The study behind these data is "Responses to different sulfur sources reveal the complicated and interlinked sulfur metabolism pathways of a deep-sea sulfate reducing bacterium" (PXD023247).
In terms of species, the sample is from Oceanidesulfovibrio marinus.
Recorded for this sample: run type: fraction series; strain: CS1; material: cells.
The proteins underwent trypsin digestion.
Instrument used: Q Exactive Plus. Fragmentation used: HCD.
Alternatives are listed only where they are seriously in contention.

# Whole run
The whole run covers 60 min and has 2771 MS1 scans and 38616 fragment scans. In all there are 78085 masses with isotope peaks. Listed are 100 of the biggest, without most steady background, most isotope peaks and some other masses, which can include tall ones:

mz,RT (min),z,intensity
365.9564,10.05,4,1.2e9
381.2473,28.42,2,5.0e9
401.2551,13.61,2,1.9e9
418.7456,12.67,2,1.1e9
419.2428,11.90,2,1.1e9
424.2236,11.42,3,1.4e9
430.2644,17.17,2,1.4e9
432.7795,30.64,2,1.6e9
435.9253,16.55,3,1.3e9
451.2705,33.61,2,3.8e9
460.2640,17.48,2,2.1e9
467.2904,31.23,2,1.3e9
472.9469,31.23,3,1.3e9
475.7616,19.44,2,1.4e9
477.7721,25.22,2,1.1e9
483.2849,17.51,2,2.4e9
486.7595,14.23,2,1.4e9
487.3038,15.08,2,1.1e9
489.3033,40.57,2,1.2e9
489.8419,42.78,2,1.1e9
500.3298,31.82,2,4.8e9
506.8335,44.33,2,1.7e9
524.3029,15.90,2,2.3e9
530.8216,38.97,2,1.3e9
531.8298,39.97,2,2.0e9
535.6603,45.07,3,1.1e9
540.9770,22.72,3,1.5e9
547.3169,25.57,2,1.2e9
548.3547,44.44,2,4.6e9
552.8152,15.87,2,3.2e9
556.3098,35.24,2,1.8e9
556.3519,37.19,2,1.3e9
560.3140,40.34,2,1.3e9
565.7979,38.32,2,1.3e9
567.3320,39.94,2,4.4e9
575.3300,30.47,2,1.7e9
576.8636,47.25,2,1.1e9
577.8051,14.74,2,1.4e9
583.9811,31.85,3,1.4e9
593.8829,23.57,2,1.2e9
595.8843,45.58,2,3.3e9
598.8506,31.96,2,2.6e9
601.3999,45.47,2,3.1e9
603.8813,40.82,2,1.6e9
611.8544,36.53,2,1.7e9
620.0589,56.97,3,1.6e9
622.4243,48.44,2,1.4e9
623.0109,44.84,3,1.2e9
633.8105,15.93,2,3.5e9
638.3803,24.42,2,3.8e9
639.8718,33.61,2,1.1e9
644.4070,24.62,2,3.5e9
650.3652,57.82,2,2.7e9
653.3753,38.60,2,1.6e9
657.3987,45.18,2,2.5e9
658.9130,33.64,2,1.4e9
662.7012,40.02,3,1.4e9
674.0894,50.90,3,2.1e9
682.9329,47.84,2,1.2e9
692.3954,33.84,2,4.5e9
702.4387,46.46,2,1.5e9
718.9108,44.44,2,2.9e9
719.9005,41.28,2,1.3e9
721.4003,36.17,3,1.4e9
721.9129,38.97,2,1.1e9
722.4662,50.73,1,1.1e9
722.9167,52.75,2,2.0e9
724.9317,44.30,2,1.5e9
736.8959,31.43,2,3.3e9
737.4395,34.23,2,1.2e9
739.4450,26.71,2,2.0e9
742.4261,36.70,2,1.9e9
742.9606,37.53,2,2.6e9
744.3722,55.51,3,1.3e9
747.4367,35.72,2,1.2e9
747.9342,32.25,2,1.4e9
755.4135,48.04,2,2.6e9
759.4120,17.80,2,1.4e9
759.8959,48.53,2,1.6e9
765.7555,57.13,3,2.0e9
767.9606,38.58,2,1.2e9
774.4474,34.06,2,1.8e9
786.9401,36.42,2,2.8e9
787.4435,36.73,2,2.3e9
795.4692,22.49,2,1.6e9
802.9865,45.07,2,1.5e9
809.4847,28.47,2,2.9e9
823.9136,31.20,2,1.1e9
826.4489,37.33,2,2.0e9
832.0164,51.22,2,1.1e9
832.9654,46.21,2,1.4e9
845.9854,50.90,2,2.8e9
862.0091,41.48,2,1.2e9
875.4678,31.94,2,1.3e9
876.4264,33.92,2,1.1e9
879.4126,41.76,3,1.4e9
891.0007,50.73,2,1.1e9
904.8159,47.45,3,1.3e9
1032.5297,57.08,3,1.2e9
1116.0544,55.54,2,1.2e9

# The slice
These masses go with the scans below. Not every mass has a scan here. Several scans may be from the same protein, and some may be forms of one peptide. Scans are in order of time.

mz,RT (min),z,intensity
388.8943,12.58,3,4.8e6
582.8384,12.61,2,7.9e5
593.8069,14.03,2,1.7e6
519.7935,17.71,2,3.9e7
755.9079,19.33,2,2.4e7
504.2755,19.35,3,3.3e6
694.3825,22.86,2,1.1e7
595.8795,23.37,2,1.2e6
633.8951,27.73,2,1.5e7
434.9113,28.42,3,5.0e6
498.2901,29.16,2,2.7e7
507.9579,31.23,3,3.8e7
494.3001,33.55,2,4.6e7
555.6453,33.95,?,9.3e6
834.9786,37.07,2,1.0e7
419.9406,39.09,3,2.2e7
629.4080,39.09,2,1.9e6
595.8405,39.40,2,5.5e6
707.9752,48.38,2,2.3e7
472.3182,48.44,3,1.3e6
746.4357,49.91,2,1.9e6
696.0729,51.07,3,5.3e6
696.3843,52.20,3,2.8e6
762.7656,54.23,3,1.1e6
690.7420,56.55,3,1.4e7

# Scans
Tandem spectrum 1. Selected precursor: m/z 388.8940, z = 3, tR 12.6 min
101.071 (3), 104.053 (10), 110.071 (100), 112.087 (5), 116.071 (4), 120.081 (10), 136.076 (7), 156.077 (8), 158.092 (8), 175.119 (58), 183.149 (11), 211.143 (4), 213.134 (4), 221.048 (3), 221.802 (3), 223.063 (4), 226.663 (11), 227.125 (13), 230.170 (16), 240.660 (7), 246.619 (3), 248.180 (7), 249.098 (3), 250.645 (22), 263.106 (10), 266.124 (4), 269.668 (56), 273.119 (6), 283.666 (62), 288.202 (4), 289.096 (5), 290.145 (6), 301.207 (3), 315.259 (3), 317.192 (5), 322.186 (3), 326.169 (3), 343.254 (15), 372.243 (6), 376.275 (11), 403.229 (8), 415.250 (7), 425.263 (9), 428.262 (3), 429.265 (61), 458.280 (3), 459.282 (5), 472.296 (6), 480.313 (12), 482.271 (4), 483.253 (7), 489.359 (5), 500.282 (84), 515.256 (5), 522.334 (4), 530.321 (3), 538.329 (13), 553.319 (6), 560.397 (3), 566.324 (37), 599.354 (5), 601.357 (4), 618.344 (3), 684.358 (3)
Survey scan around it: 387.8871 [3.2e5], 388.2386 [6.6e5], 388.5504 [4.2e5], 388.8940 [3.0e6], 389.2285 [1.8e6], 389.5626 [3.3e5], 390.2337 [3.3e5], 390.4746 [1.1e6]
Shortlist: {"(+229.16)-AAGHVPIDR": "99%"}
From: 1-acyl-sn-glycerol-3-phosphate acyltransferase (E8L03_09510, A0ABX6NG83)
Identified fragments: immonium H = 110.07 | immonium R-NH3 = 112.09 | y1-NH3 = 158.09 | y1 = 175.12 | internal PI-CO = 183.15 | internal PI = 211.14 | whole tag = 230.17 | y4 2+ = 250.65 | internal AGH = 266.12 | y2-NH3 = 273.12 | b4 2+ = 283.67 | y2 = 290.15 | b1 = 301.21 | internal PID = 326.17 | b2 = 372.24 | y3 = 403.23 | b3 = 429.27 | y4-H2O = 482.27 | y4-NH3 = 483.25 | y4 = 500.28 | a4 = 538.33 | b4 = 566.32 | y5 = 599.35

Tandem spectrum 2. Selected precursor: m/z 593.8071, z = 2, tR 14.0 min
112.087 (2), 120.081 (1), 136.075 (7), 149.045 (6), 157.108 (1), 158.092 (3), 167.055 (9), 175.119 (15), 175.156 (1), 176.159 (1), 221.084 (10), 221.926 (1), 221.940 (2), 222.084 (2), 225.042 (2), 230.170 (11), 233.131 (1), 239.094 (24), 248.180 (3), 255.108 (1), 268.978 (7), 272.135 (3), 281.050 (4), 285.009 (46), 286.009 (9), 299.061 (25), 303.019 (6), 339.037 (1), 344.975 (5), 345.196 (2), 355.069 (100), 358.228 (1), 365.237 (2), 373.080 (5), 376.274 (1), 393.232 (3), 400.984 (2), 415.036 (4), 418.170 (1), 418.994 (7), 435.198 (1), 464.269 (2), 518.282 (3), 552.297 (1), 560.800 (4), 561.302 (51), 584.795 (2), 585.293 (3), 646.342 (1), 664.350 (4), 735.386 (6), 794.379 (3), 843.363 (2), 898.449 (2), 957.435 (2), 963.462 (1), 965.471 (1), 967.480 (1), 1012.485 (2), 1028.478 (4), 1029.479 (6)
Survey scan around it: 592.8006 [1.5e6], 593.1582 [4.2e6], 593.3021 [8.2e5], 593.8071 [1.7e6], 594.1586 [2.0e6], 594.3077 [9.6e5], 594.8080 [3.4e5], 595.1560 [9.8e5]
Shortlist: {"(+229.16)-YAEAAYNR": "90%"}
From: 4Fe-4S ferredoxin (E8L03_10205, A0ABX6NFB0)
Identified fragments: immonium R-NH3 = 112.09 | immonium Y = 136.08 | y1-H2O = 157.11 | y1-NH3 = 158.09 | y1 = 175.12 | whole tag = 230.17 | y2-NH3 = 272.14 | a1 = 365.24 | b1 = 393.23 | y3-NH3 = 435.20 | b2 = 464.27 | p-H2O 2+ = 584.80 | p-NH3 2+ = 585.29 | b4-H2O = 646.34 | b4 = 664.35 | b5 = 735.39 | y7 = 794.38 | b6 = 898.45 | b7 = 1012.49

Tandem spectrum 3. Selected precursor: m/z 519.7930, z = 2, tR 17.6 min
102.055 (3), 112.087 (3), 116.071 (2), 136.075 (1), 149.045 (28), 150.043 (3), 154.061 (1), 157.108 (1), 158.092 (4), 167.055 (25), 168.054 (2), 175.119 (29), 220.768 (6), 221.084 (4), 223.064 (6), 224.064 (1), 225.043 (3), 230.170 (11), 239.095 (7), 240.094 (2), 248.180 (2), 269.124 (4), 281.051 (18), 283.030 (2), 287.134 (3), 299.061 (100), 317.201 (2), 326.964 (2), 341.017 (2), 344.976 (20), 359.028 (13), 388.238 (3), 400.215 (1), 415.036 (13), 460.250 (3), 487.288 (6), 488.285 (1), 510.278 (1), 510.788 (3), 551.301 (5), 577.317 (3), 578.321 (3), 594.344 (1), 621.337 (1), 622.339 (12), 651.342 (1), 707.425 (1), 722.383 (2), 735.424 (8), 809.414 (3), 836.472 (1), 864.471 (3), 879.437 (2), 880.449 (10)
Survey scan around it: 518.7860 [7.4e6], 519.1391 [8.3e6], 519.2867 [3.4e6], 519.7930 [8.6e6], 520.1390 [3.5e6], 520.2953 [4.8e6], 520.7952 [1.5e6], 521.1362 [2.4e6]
Shortlist: {"(+229.16)-SAYALER": "99%"}
From: diguanylate cyclase (DQK91_10450, A0A6P1ZFQ7)
Identified fragments: immonium E = 102.06 | immonium R-NH3 = 112.09 | immonium Y = 136.08 | y1-H2O = 157.11 | y1-NH3 = 158.09 | y1 = 175.12 | whole tag = 230.17 | y2-NH3 = 287.13 | b1 = 317.20 | b2 = 388.24 | y3-NH3 = 400.22 | y4 = 488.29 | p-H2O 2+ = 510.79 | b3 = 551.30 | a4 = 594.34 | b4 = 622.34 | y5 = 651.34 | a5 = 707.43 | y6 = 722.38 | b5 = 735.42 | a6 = 836.47 | b6 = 864.47

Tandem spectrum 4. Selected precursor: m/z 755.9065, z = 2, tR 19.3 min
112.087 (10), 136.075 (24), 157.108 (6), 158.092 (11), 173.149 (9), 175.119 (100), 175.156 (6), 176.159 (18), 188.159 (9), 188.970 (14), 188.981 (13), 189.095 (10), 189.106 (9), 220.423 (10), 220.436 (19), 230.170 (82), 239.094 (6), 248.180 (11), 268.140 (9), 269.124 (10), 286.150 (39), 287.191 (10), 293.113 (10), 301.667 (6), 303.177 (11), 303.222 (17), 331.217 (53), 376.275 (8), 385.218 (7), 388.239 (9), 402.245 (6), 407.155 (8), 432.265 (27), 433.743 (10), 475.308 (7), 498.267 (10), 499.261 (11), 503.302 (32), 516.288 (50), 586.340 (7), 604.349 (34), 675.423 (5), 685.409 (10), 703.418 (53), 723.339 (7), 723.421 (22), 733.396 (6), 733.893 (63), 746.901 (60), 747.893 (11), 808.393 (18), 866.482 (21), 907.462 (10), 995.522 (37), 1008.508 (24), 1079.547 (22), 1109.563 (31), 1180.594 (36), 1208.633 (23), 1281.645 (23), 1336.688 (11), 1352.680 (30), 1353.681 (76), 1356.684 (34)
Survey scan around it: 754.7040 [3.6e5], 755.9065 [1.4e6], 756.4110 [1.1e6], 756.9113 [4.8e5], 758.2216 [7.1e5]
Shortlist: {"(+229.16)-TTATVYENVQR": "99%"}
From: Uncharacterized protein (DQK91_08415, A0A6P1ZKZ8)
Identified fragments: immonium R-NH3 = 112.09 | immonium Y = 136.08 | y1-H2O = 157.11 | y1-NH3 = 158.09 | y1 = 175.12 | whole tag = 230.17 | y2-NH3 = 286.15 | internal YE = 293.11 | y2 = 303.18 | a1 = 303.22 | b1 = 331.22 | y3-NH3 = 385.22 | y3 = 402.25 | internal YEN = 407.16 | b2 = 432.27 | a3 = 475.31 | y4-NH3 = 499.26 | b3 = 503.30 | y4 = 516.29 | b4-H2O = 586.34 | b4 = 604.35 | a5 = 675.42 | b5-H2O = 685.41 | b5 = 703.42 | p-H2O 2+ = 746.90 | y6 = 808.39 | b6 = 866.48 | y7 = 907.46 | b7 = 995.52 | y8 = 1008.51 | y9 = 1079.55 | b8 = 1109.56 | y10 = 1180.59 | b9 = 1208.63 | b10 = 1336.69

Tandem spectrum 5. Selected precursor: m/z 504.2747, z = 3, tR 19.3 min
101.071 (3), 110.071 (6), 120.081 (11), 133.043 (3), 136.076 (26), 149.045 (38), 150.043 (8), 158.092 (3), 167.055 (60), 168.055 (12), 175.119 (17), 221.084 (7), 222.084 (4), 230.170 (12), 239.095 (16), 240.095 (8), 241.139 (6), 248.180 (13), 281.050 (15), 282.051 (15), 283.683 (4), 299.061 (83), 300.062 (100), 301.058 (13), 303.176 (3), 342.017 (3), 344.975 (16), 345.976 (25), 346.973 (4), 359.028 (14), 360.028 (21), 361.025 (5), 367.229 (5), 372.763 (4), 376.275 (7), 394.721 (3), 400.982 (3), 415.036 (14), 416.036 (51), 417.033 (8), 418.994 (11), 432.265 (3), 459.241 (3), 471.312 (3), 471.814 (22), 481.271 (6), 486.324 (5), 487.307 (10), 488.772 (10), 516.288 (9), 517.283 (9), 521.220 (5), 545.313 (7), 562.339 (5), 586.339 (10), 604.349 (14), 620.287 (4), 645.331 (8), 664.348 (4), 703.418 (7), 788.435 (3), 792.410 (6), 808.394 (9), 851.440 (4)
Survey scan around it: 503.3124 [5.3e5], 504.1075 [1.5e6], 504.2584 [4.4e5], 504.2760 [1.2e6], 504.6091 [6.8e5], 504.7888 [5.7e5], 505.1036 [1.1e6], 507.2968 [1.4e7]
Same neutral mass as scan 4, in a different charge state and at about the same time. Recurring here: that scan's b2, b4, b5, y1, y2, y4 and y6.
Shortlist: {"(+229.16)-TTATVYENVQR": "90%"}
From: Uncharacterized protein (DQK91_08415, A0A6P1ZKZ8)
Identified fragments: immonium Q = 101.07 | immonium Y = 136.08 | y1-NH3 = 158.09 | y1 = 175.12 | whole tag = 230.17 | y2 = 303.18 | b2 = 432.27 | y4 = 516.29 | b4-H2O = 586.34 | b4 = 604.35 | y5 = 645.33 | b5 = 703.42 | y6 = 808.39

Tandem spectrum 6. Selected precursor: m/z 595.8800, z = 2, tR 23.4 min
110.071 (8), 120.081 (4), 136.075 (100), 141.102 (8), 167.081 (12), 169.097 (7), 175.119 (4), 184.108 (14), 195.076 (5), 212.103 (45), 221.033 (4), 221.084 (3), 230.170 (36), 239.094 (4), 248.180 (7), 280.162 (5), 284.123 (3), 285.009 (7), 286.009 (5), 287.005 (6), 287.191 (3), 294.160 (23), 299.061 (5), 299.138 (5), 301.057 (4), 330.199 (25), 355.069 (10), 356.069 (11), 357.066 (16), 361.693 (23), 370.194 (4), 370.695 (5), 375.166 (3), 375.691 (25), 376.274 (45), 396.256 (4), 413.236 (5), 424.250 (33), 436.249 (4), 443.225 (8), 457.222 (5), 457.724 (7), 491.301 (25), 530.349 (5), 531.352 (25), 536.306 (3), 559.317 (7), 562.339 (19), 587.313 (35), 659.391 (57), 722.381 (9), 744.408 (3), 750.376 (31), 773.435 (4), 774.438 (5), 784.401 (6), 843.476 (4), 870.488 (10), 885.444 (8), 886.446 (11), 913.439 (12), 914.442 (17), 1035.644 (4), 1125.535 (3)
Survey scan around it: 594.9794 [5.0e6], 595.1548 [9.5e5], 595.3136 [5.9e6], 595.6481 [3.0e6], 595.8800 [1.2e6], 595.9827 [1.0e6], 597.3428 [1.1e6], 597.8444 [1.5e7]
Shortlist: {"(+229.16)-SVAQSLK(+229.16)": "60%"}
From: DUF503 domain-containing protein (DQK91_09730, A0A6P1ZI33), if the peptide is right
Identified fragments: whole tag = 230.17 | y1 = 376.27
Further peaks fit a co-eluting peptide: (+229.16)-GHYYYPNPADK(+229.16), charge 3, m/z 594.98; its peaks: b2 = 424.25 | y2 = 491.30 | y3 = 562.34 | b3 = 587.31 | y4 = 659.39 | b4 = 750.38 | y5 = 773.44 | y6 = 870.49 | b5 = 913.44

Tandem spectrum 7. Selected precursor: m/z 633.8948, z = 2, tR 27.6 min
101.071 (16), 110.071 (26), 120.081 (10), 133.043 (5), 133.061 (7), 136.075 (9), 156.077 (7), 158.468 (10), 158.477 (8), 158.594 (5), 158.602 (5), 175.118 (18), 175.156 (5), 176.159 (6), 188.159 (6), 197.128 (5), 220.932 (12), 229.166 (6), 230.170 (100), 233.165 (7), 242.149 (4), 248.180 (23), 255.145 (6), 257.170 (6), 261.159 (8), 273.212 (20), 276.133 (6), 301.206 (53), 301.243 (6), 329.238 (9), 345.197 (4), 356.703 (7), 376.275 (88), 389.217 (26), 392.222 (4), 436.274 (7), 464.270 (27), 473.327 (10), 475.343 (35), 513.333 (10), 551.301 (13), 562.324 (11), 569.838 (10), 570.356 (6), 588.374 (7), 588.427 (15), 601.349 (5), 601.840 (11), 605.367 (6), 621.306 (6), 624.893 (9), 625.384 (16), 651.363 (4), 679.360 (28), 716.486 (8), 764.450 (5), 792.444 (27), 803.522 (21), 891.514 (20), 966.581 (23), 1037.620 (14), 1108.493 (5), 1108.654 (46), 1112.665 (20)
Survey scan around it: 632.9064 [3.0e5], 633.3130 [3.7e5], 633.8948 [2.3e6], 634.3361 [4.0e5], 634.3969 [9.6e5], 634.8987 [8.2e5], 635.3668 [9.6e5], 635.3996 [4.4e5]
Shortlist: {"(+229.16)-AYSQIVK(+229.16)": "99%"}
From: Universal stress protein (E8L03_05005, A0ABX6NCL1)
Identified fragments: immonium Q = 101.07 | immonium Y = 136.08 | whole tag = 230.17 | internal QI = 242.15 | a1 = 273.21 | b1 = 301.21 | y1 = 376.28 | a2 = 436.27 | b2 = 464.27 | y2 = 475.34 | b3 = 551.30 | y3 = 588.43 | p-H2O 2+ = 624.89 | p-NH3 2+ = 625.38 | a4 = 651.36 | b4 = 679.36 | y4 = 716.49 | a5 = 764.45 | b5 = 792.44 | y5 = 803.52 | b6 = 891.51 | y6 = 966.58

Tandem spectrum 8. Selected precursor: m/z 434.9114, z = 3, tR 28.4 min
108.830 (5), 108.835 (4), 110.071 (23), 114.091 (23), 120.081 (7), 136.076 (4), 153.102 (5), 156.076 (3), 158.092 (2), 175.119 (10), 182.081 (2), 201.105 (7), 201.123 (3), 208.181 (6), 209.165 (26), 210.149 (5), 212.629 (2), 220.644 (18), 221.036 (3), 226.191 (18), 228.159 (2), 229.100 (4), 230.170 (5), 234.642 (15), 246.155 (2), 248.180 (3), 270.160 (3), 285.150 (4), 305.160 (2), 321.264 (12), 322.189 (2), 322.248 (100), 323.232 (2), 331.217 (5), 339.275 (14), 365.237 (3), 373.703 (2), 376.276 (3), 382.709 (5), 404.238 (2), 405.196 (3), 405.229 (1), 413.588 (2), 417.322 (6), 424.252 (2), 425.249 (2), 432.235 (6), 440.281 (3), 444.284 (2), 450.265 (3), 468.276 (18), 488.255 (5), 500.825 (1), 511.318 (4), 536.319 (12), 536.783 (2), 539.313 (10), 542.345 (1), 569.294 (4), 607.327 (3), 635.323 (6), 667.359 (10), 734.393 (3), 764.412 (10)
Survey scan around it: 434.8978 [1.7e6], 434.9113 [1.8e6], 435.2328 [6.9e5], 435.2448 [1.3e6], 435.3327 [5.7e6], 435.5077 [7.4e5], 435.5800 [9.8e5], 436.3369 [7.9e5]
Shortlist: {"(+229.16)-THAPMTLFR": "99%"}
From: 5-methylthioadenosine/S-adenosylhomocysteine deaminase (mtaD, A0ABX6NE26)
Identified fragments: immonium H = 110.07 | immonium F = 120.08 | y1-NH3 = 158.09 | y1 = 175.12 | whole tag = 230.17 | b2 2+ = 234.64 | b3 2+ = 270.16 | y2-NH3 = 305.16 | y2 = 322.19 | b1 = 331.22 | y6-H2O 2+ = 373.70 | y6 2+ = 382.71 | a2 = 440.28 | b2-H2O = 450.27 | b2 = 468.28 | a3 = 511.32 | y4 = 536.32 | b3 = 539.31 | y5 = 667.36 | y6 = 764.41

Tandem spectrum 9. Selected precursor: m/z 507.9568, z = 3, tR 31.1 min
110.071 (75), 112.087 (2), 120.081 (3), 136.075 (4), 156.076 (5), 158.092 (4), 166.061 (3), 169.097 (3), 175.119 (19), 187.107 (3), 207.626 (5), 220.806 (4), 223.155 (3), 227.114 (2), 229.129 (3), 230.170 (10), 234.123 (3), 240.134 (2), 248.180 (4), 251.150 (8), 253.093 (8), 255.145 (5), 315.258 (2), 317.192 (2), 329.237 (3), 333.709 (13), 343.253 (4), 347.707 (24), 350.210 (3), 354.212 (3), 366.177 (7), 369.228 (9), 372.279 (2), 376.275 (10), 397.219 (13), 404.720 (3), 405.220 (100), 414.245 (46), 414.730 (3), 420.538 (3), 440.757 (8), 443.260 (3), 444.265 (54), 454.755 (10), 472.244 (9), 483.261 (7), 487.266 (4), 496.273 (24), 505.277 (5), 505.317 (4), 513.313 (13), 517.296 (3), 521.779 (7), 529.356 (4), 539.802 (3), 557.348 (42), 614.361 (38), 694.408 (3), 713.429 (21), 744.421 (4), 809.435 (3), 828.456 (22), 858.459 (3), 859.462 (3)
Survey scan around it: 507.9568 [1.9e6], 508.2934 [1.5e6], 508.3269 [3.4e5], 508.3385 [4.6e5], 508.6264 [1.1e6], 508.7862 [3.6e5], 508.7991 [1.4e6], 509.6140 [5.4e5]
Shortlist: {"(+229.16)-VDLHDVTVPAAR": "99%"}
From: 4Fe-4S ferredoxin (E8L03_10205, A0ABX6NFB0)
Identified fragments: immonium H = 110.07 | immonium R-NH3 = 112.09 | y1-NH3 = 158.09 | internal PA = 169.10 | y1 = 175.12 | y4 2+ = 207.63 | internal LH-CO = 223.16 | y2-NH3 = 229.13 | whole tag = 230.17 | internal PAA = 240.13 | internal LH = 251.15 | internal HD = 253.09 | y3 = 317.19 | b1 = 329.24 | b4 2+ = 347.71 | internal DLH = 366.18 | y4-NH3 = 397.22 | b5 2+ = 405.22 | y4 = 414.25 | y8 2+ = 414.73 | b2 = 444.27 | b6 2+ = 454.76 | y9 2+ = 483.26 | b7-H2O 2+ = 496.27 | b7 2+ = 505.28 | y5 = 513.31 | a3 = 529.36 | y10 2+ = 539.80 | b3 = 557.35 | y6 = 614.36 | b4 = 694.41 | y7 = 713.43 | b5 = 809.44 | y8 = 828.46

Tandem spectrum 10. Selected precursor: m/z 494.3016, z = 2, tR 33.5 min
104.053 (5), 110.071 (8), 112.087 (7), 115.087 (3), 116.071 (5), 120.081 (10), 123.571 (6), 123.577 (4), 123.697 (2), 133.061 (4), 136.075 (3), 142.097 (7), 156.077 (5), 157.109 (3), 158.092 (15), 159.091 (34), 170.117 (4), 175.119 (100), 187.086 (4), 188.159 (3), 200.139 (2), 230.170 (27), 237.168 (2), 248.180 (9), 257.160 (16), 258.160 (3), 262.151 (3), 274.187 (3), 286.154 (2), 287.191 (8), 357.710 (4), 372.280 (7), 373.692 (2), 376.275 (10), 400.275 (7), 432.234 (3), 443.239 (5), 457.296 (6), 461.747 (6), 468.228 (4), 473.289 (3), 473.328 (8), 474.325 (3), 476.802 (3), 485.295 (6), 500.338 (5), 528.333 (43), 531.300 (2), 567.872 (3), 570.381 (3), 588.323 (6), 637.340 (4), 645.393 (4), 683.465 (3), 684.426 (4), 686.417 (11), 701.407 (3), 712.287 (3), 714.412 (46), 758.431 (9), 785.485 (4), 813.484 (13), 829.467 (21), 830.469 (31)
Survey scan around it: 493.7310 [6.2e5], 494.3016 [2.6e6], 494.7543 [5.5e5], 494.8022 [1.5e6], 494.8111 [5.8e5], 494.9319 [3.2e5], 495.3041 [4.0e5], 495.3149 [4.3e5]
Shortlist: {"(+229.16)-GLGAWVR": "99%"}
From: 5-methylthioadenosine/S-adenosylhomocysteine deaminase (mtaD, A0ABX6NE26)
Identified fragments: immonium R-NH3 = 112.09 | y1-H2O = 157.11 | y1-NH3 = 158.09 | immonium W = 159.09 | y1 = 175.12 | whole tag = 230.17 | y2-NH3 = 257.16 | y2 = 274.19 | y5-NH3 2+ = 286.15 | b1 = 287.19 | a2 = 372.28 | b2 = 400.28 | y3-NH3 = 443.24 | b3 = 457.30 | p-H2O 2+ = 485.30 | a4 = 500.34 | b4 = 528.33 | y4 = 531.30 | y5 = 588.32 | a5 = 686.42 | y6 = 701.41 | b5 = 714.41 | a6 = 785.49 | b6 = 813.48

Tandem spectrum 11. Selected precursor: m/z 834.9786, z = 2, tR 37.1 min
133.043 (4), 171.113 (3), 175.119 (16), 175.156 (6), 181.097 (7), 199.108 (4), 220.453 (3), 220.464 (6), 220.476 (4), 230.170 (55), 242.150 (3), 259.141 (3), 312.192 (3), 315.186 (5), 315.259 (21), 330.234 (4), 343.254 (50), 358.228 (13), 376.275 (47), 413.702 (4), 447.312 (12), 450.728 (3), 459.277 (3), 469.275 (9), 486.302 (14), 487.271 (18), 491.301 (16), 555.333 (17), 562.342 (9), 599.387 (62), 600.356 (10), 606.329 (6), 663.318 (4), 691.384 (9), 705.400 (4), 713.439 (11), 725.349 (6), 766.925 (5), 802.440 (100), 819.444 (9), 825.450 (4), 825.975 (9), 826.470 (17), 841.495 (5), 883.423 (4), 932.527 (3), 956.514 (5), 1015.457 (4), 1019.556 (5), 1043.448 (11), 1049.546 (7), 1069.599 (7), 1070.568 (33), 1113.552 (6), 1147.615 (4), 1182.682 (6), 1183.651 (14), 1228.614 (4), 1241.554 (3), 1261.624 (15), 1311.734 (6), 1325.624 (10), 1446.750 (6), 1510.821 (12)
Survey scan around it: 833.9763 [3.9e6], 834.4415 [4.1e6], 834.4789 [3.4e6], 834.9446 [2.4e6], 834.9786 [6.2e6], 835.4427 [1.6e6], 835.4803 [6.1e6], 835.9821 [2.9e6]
Shortlist: {"(+229.16)-QEIIQNDLPLTR": "99%"}
From: diguanylate cyclase (DQK91_10450, A0A6P1ZFQ7)
Identified fragments: y1 = 175.12 | whole tag = 230.17 | y2-NH3 = 259.14 | internal PLT = 312.19 | a1 = 330.23 | b1 = 358.23 | a2 = 459.28 | y4-NH3 = 469.28 | y4 = 486.30 | b2 = 487.27 | y5 = 599.39 | b3 = 600.36 | b4 = 713.44 | p-H2O 2+ = 825.98 | p-NH3 2+ = 826.47 | b5 = 841.50 | y8 = 956.51 | y9 = 1069.60 | b7 = 1070.57 | y10 = 1182.68 | b8 = 1183.65 | y11 = 1311.73
Further peaks fit a co-eluting peptide: (+229.16)-SGMGYTGC(+57.02)PTIQSLQEDAK(+229.16), charge 3, m/z 834.42; its peaks: y1 = 376.28 | y2 = 447.31 | y3 = 562.34 | y4 = 691.38 | b5 = 725.35 | y5 = 819.44 | b7 = 883.42 | y6 = 932.53 | y7 = 1019.56 | b8 = 1043.45 | y8 = 1147.62 | b10 = 1241.55

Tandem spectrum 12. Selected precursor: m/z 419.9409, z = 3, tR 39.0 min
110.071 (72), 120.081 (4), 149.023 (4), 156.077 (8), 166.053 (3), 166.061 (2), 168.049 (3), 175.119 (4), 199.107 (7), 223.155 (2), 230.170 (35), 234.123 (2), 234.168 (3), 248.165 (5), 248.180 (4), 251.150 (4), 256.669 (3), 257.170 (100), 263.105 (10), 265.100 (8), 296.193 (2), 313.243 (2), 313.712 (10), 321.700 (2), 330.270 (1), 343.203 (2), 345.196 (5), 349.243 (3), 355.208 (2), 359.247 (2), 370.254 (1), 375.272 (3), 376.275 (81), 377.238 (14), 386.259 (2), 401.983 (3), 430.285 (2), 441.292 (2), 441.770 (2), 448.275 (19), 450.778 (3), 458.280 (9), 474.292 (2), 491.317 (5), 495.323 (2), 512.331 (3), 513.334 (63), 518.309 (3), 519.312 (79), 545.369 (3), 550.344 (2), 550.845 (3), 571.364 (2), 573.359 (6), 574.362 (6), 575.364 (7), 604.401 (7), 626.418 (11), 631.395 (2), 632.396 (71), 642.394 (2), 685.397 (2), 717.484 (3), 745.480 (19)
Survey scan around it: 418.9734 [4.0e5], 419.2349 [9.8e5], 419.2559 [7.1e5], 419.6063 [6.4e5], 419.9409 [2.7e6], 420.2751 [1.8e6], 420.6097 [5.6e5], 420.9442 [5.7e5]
Shortlist: {"(+229.16)-FAALLHK(+229.16)": "99%"}
From: 5-methylthioadenosine/S-adenosylhomocysteine deaminase (mtaD, A0ABX6NE26)
Identified fragments: immonium H = 110.07 | immonium F = 120.08 | internal LH-CO = 223.16 | whole tag = 230.17 | internal LH = 251.15 | y2 2+ = 257.17 | y3 2+ = 313.71 | a1 = 349.24 | y1-NH3 = 359.25 | y4 2+ = 370.25 | y1 = 376.28 | b1 = 377.24 | y6 2+ = 441.29 | b6 2+ = 441.77 | b2 = 448.28 | a3 = 491.32 | y2-H2O = 495.32 | y2 = 513.33 | b3 = 519.31 | a4 = 604.40 | y3 = 626.42 | b4 = 632.40 | a5 = 717.48 | b5 = 745.48

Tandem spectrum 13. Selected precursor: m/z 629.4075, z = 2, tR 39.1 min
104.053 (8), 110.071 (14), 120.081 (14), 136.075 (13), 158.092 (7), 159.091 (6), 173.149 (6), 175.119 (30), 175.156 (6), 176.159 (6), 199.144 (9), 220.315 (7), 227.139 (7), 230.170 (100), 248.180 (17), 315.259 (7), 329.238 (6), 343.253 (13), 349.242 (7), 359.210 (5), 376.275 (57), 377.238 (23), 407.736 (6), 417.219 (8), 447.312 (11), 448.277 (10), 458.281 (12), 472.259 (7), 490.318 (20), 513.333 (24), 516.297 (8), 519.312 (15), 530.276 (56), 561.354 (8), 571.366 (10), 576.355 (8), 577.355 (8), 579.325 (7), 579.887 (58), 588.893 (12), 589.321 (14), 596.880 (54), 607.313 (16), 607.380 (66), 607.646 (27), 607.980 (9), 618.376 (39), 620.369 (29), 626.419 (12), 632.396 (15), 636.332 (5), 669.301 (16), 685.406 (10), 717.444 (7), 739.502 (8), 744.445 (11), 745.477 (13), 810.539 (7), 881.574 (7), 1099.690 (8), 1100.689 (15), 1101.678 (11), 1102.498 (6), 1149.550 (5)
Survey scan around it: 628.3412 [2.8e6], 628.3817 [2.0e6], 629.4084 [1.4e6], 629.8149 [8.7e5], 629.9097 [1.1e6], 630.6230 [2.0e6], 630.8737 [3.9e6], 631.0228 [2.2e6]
The same neutral mass as scan 12, in a different charge state and at about the same time. The peaks in common include scan 12's b1, b2, b3, b4, b5, y1, y2 and y3.
Shortlist: {"(+229.16)-FAALLHK(+229.16)": "99%"}
From: 5-methylthioadenosine/S-adenosylhomocysteine deaminase (mtaD, A0ABX6NE26)
Identified fragments: immonium H = 110.07 | immonium F = 120.08 | whole tag = 230.17 | a1 = 349.24 | y1 = 376.28 | b1 = 377.24 | b2 = 448.28 | y2 = 513.33 | b3 = 519.31 | y3 = 626.42 | b4 = 632.40 | y4 = 739.50 | b5 = 745.48 | y5 = 810.54 | y6 = 881.57

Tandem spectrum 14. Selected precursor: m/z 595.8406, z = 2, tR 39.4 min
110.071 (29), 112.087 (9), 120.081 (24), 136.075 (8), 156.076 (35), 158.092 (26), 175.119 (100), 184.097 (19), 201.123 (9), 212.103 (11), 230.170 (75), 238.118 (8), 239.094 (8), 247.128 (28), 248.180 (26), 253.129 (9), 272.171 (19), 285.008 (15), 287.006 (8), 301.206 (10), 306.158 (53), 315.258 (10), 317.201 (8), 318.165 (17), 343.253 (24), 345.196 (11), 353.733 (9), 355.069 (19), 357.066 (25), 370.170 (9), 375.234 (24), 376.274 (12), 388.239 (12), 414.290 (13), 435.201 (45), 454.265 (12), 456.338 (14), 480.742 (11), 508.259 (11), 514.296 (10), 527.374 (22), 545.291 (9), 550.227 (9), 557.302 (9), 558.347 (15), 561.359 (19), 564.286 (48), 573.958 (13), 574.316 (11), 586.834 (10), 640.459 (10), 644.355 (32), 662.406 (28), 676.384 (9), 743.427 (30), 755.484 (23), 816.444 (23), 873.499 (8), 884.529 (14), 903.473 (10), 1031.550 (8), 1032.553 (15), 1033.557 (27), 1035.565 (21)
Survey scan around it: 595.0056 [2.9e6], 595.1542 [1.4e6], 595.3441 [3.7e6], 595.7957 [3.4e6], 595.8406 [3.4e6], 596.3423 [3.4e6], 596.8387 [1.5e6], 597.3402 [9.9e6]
Shortlist: {"(+229.16)-SAWLESLR": "98%"}
From: O-acetyl-ADP-ribose deacetylase (DQK91_06985, A0A6P1ZK56)
Identified fragments: immonium R-NH3 = 112.09 | y1-NH3 = 158.09 | y1 = 175.12 | whole tag = 230.17 | b1 = 317.20 | y3 = 375.23 | b2 = 388.24 | b3 = 574.32 | p-H2O 2+ = 586.83 | b5 = 816.44 | b6 = 903.47

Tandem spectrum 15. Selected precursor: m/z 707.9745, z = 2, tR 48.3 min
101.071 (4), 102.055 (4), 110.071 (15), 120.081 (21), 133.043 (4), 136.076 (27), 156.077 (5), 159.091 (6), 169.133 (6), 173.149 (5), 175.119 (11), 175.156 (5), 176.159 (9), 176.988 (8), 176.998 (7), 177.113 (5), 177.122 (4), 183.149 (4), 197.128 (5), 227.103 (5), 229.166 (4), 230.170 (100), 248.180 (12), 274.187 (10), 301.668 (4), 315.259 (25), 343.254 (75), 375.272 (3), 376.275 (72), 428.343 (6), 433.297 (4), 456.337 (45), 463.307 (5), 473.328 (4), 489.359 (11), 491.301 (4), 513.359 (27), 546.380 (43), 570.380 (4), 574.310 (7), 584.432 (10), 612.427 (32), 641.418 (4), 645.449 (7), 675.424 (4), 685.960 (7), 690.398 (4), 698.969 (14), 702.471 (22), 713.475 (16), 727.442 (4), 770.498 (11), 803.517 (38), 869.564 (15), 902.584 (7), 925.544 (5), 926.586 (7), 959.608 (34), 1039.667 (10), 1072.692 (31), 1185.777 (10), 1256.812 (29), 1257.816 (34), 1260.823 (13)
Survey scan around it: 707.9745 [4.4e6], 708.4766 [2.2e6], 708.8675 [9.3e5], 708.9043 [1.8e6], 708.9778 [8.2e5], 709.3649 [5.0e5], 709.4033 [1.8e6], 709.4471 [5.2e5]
Shortlist: {"(+229.16)-LLGVTGVGLK(+229.16)": "99%"}
From: diguanylate cyclase (DQK91_10450, A0A6P1ZFQ7)
Identified fragments: whole tag = 230.17 | a1 = 315.26 | b1 = 343.25 | y1 = 376.28 | a2 = 428.34 | b2 = 456.34 | y2 = 489.36 | b3 = 513.36 | y3 = 546.38 | a4 = 584.43 | b4 = 612.43 | y4 = 645.45 | p-H2O 2+ = 698.97 | y5 = 702.47 | b5 = 713.48 | b6 = 770.50 | y6 = 803.52 | b7 = 869.56 | y7 = 902.58 | b8 = 926.59 | y8 = 959.61 | b9 = 1039.67 | y9 = 1072.69

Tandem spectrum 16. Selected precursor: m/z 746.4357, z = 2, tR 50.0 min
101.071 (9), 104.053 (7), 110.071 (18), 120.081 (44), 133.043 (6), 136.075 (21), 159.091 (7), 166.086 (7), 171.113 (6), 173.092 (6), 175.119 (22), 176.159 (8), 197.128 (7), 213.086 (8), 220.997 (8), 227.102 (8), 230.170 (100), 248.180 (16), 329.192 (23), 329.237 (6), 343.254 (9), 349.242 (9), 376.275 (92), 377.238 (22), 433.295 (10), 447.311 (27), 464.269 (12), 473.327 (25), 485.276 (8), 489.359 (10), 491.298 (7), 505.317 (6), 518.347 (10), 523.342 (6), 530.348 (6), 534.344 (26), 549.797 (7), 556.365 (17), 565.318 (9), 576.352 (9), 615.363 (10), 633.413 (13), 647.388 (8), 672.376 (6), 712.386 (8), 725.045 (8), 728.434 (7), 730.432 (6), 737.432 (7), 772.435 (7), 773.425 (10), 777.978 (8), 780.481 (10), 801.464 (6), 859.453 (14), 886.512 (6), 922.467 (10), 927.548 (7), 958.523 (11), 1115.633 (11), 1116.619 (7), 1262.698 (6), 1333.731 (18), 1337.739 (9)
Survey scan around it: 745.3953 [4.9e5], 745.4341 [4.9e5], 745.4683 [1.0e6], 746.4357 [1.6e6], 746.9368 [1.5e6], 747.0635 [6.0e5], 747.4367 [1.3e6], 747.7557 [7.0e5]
Shortlist: {"(+229.16)-FSTFFVSAK(+229.16)": "99%"}
From: diguanylate cyclase (DQK91_10450, A0A6P1ZFQ7)
Identified fragments: immonium F = 120.08 | whole tag = 230.17 | a1 = 349.24 | y1 = 376.28 | b1 = 377.24 | y2 = 447.31 | b2 = 464.27 | y3 = 534.34 | b3 = 565.32 | y4 = 633.41 | b4 = 712.39 | p-H2O 2+ = 737.43 | y5 = 780.48 | b5 = 859.45 | y6 = 927.55 | b6 = 958.52 | y8 = 1115.63

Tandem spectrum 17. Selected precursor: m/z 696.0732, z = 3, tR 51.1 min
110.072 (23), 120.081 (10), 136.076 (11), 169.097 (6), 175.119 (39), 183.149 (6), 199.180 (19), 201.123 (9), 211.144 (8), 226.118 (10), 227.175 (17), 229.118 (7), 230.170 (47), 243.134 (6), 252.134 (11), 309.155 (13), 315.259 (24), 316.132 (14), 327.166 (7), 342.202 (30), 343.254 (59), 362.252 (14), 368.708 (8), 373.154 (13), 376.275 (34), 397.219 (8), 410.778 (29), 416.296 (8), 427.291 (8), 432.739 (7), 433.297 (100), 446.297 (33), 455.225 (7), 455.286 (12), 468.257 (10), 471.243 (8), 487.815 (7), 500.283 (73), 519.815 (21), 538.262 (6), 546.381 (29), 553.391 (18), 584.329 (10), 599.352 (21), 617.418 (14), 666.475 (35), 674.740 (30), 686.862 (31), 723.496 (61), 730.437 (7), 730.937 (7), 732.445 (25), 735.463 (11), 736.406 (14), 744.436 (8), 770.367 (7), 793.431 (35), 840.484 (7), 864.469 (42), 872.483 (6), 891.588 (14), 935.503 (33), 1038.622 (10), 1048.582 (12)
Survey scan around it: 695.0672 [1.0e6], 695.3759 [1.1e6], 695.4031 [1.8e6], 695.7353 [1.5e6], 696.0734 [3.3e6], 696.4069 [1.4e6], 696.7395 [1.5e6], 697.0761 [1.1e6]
Compared with scan 1, the neutral mass is about 921.54 Da heavier. Shared peaks include scan 1's y1, y4 and y5. Moved by the same mass, divided by the ion's charge: that scan's b4 2+ to 744.44 (b13 2+ here).
Shortlist: {"(+229.16)-IPLLGPAM(+15.99)LAAGHVPIDR": "99%"}
From: 1-acyl-sn-glycerol-3-phosphate acyltransferase (E8L03_09510, A0ABX6NG83)
Identified fragments: immonium H = 110.07 | internal PA = 169.10 | y1 = 175.12 | internal PL-CO = 183.15 | internal LL-CO = 199.18 | internal ID-CO = 201.12 | internal PL = 211.14 | internal GPA = 226.12 | internal LL = 227.18 | internal ID = 229.12 | whole tag = 230.17 | a1 = 315.26 | internal PAM(+15.99) = 316.13 | b1 = 343.25 | y6 2+ = 368.71 | internal GPAM(+15.99) = 373.15 | y7 2+ = 397.22 | y8 2+ = 432.74 | y9 2+ = 468.26 | y4 = 500.28 | b3 = 553.39 | y5 = 599.35 | b4 = 666.48 | p-CH4SO 3+ = 674.74 | b5 = 723.50 | y6 = 736.41 | b13 2+ = 744.44 | y7 = 793.43 | y17-CH4SO 2+ = 840.48 | y8 = 864.47 | y17 2+ = 872.48 | b7 = 891.59 | y9 = 935.50 | b8 = 1038.62 | y10 = 1048.58

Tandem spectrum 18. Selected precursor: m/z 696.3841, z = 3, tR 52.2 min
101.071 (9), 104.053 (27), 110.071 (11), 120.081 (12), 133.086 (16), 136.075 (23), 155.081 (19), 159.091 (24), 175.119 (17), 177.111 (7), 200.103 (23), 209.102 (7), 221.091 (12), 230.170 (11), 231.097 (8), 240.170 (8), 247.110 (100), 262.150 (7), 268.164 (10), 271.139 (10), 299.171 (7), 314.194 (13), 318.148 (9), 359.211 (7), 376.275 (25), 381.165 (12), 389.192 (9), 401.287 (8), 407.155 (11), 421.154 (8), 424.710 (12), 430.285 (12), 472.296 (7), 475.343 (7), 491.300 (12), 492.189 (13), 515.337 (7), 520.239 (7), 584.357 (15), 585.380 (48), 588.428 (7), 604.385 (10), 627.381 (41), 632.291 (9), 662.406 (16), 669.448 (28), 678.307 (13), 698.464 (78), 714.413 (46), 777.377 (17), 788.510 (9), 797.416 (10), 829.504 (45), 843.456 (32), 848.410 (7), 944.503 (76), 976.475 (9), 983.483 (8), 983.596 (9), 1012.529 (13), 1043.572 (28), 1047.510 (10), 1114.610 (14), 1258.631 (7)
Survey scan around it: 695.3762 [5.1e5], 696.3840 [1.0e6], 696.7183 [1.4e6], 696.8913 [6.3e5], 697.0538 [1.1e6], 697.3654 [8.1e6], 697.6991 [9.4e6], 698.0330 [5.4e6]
Shortlist: {"(+229.16)-ELLLMPGLINAHTHAPM": "99%"}
From: 5-methylthioadenosine/S-adenosylhomocysteine deaminase (mtaD, A0ABX6NE26)
Identified fragments: immonium M = 104.05 | immonium H = 110.07 | whole tag = 230.17 | y2 = 247.11 | internal PGL = 268.16 | internal INA = 299.17 | y3 = 318.15 | b1 = 359.21 | b2 = 472.30 | b3 = 585.38 | b4 = 698.46 | b5 = 829.50 | y12 = 1258.63

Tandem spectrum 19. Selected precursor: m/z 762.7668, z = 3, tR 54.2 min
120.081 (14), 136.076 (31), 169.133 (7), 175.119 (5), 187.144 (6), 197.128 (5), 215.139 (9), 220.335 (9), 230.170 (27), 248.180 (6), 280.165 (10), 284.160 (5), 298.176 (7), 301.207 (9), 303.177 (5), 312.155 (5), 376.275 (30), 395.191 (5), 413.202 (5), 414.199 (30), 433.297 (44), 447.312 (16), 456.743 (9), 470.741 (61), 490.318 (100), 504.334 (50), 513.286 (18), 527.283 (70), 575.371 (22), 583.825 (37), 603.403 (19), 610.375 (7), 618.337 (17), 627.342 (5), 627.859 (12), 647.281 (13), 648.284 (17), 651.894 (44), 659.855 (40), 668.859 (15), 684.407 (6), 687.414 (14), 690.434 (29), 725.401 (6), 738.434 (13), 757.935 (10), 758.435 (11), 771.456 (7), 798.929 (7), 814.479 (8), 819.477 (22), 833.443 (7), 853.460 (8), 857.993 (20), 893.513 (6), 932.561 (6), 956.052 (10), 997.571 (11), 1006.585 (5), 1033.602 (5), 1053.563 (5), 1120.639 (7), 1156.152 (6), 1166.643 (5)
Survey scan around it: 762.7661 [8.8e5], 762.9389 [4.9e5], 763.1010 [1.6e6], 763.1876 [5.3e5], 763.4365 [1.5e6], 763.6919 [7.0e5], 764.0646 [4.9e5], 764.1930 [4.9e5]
Shortlist: none found

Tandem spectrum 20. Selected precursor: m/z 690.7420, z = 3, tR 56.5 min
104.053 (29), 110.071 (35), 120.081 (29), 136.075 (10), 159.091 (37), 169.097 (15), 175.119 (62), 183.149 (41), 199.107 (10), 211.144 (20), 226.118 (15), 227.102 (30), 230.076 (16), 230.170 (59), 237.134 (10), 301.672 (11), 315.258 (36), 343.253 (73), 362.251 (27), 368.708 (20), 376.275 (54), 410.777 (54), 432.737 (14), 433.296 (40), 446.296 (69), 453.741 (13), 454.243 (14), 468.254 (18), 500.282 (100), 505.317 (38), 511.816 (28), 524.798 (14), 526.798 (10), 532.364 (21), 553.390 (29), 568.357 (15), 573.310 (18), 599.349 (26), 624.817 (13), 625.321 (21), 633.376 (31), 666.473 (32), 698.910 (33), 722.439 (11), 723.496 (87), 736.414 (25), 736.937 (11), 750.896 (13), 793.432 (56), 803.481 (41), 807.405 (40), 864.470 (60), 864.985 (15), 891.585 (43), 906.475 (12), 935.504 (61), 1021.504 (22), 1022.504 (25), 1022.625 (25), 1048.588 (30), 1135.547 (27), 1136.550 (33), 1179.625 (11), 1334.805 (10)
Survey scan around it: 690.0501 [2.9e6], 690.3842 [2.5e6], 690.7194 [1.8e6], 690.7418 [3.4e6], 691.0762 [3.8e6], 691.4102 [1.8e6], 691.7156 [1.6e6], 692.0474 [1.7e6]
Against scan 17, this peptide measures about 15.99 Da lighter. Shared peaks include that scan's y6, y6 2+, y7, y8, y8 2+, y9, y9 2+ and y10. Moved by the same mass: that scan's b8 to 1022.63.
Shortlist: {"(+229.16)-IPLLGPAMLAAGHVPIDR": "99%"}
From: 1-acyl-sn-glycerol-3-phosphate acyltransferase (E8L03_09510, A0ABX6NG83)
Identified fragments: immonium M = 104.05 | immonium H = 110.07 | internal PA = 169.10 | y1 = 175.12 | internal PL-CO = 183.15 | internal PL = 211.14 | internal GPA = 226.12 | whole tag = 230.17 | internal HV = 237.13 | a1 = 315.26 | b1 = 343.25 | y6 2+ = 368.71 | y8 2+ = 432.74 | y9 2+ = 468.25 | y4 = 500.28 | y10 2+ = 524.80 | b3 = 553.39 | y5 = 599.35 | b4 = 666.47 | b5 = 723.50 | y6 = 736.41 | y15-NH3 2+ = 750.90 | y7 = 793.43 | y8 = 864.47 | b7 = 891.59 | y9 = 935.50 | b8 = 1022.63 | y10 = 1048.59 | y11 = 1179.63 | b12 = 1334.81

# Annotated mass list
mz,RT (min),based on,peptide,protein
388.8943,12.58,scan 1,(+229.16)-AAGHVPIDR,1-acyl-sn-glycerol-3-phosphate acyltransferase (A0ABX6NG83)
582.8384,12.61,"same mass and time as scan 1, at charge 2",(+229.16)-AAGHVPIDR,1-acyl-sn-glycerol-3-phosphate acyltransferase (A0ABX6NG83)
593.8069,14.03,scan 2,(+229.16)-YAEAAYNR,4Fe-4S ferredoxin (A0ABX6NFB0)
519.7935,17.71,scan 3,(+229.16)-SAYALER,diguanylate cyclase (A0A6P1ZFQ7)
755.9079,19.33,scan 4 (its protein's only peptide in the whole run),(+229.16)-TTATVYENVQR,Uncharacterized protein (A0A6P1ZKZ8) (rests on one peptide)
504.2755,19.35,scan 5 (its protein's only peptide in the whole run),(+229.16)-TTATVYENVQR,Uncharacterized protein (A0A6P1ZKZ8) (rests on one peptide)
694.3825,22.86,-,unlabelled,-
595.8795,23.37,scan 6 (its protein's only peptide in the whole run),(+229.16)-SVAQSLK(+229.16) (uncertain),"DUF503 domain-containing protein (A0A6P1ZI33), if the peptide is right (rests on one peptide)"
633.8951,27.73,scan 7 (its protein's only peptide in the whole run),(+229.16)-AYSQIVK(+229.16),Universal stress protein (A0ABX6NCL1) (rests on one peptide)
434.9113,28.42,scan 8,(+229.16)-THAPMTLFR,mtaD
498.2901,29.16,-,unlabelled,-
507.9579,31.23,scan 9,(+229.16)-VDLHDVTVPAAR,4Fe-4S ferredoxin (A0ABX6NFB0)
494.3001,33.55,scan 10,(+229.16)-GLGAWVR,mtaD
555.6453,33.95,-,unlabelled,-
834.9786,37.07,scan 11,(+229.16)-QEIIQNDLPLTR,diguanylate cyclase (A0A6P1ZFQ7)
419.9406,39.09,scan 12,(+229.16)-FAALLHK(+229.16),mtaD
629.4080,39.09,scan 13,(+229.16)-FAALLHK(+229.16),mtaD
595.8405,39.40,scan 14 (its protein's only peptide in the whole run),(+229.16)-SAWLESLR,O-acetyl-ADP-ribose deacetylase (A0A6P1ZK56) (rests on one peptide)
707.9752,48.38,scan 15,(+229.16)-LLGVTGVGLK(+229.16),diguanylate cyclase (A0A6P1ZFQ7)
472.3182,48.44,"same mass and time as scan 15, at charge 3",(+229.16)-LLGVTGVGLK(+229.16),diguanylate cyclase (A0A6P1ZFQ7)
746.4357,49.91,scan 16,(+229.16)-FSTFFVSAK(+229.16),diguanylate cyclase (A0A6P1ZFQ7)
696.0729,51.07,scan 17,(+229.16)-IPLLGPAM(+15.99)LAAGHVPIDR,1-acyl-sn-glycerol-3-phosphate acyltransferase (A0ABX6NG83)
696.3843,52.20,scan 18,(+229.16)-ELLLMPGLINAHTHAPM,mtaD
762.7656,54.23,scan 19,unlabelled,-
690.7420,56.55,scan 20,(+229.16)-IPLLGPAMLAAGHVPIDR,1-acyl-sn-glycerol-3-phosphate acyltransferase (A0ABX6NG83)

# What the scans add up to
- Scans 1, 17 and 20: 2 peptides of 1-acyl-sn-glycerol-3-phosphate acyltransferase (E8L03_09510, A0ABX6NG83). These scans cover residues 103-120 of its 247 residues.
- Scans 2 and 9: 2 peptides of 4Fe-4S ferredoxin (E8L03_10205, A0ABX6NFB0). These scans cover residues 32-43 and 148-155 of its 273 residues.
- Scans 3, 11, 15 and 16: 4 peptides of diguanylate cyclase (DQK91_10450, A0A6P1ZFQ7). These scans cover residues 44-55, 110-118, 181-190 and 348-354 of its 496 residues.
- Scans 8, 10, 12, 13 and 18: 4 peptides of 5-methylthioadenosine/S-adenosylhomocysteine deaminase (mtaD, A0ABX6NE26). These scans cover residues 60-80, 323-329 and 431-437 of its 444 residues.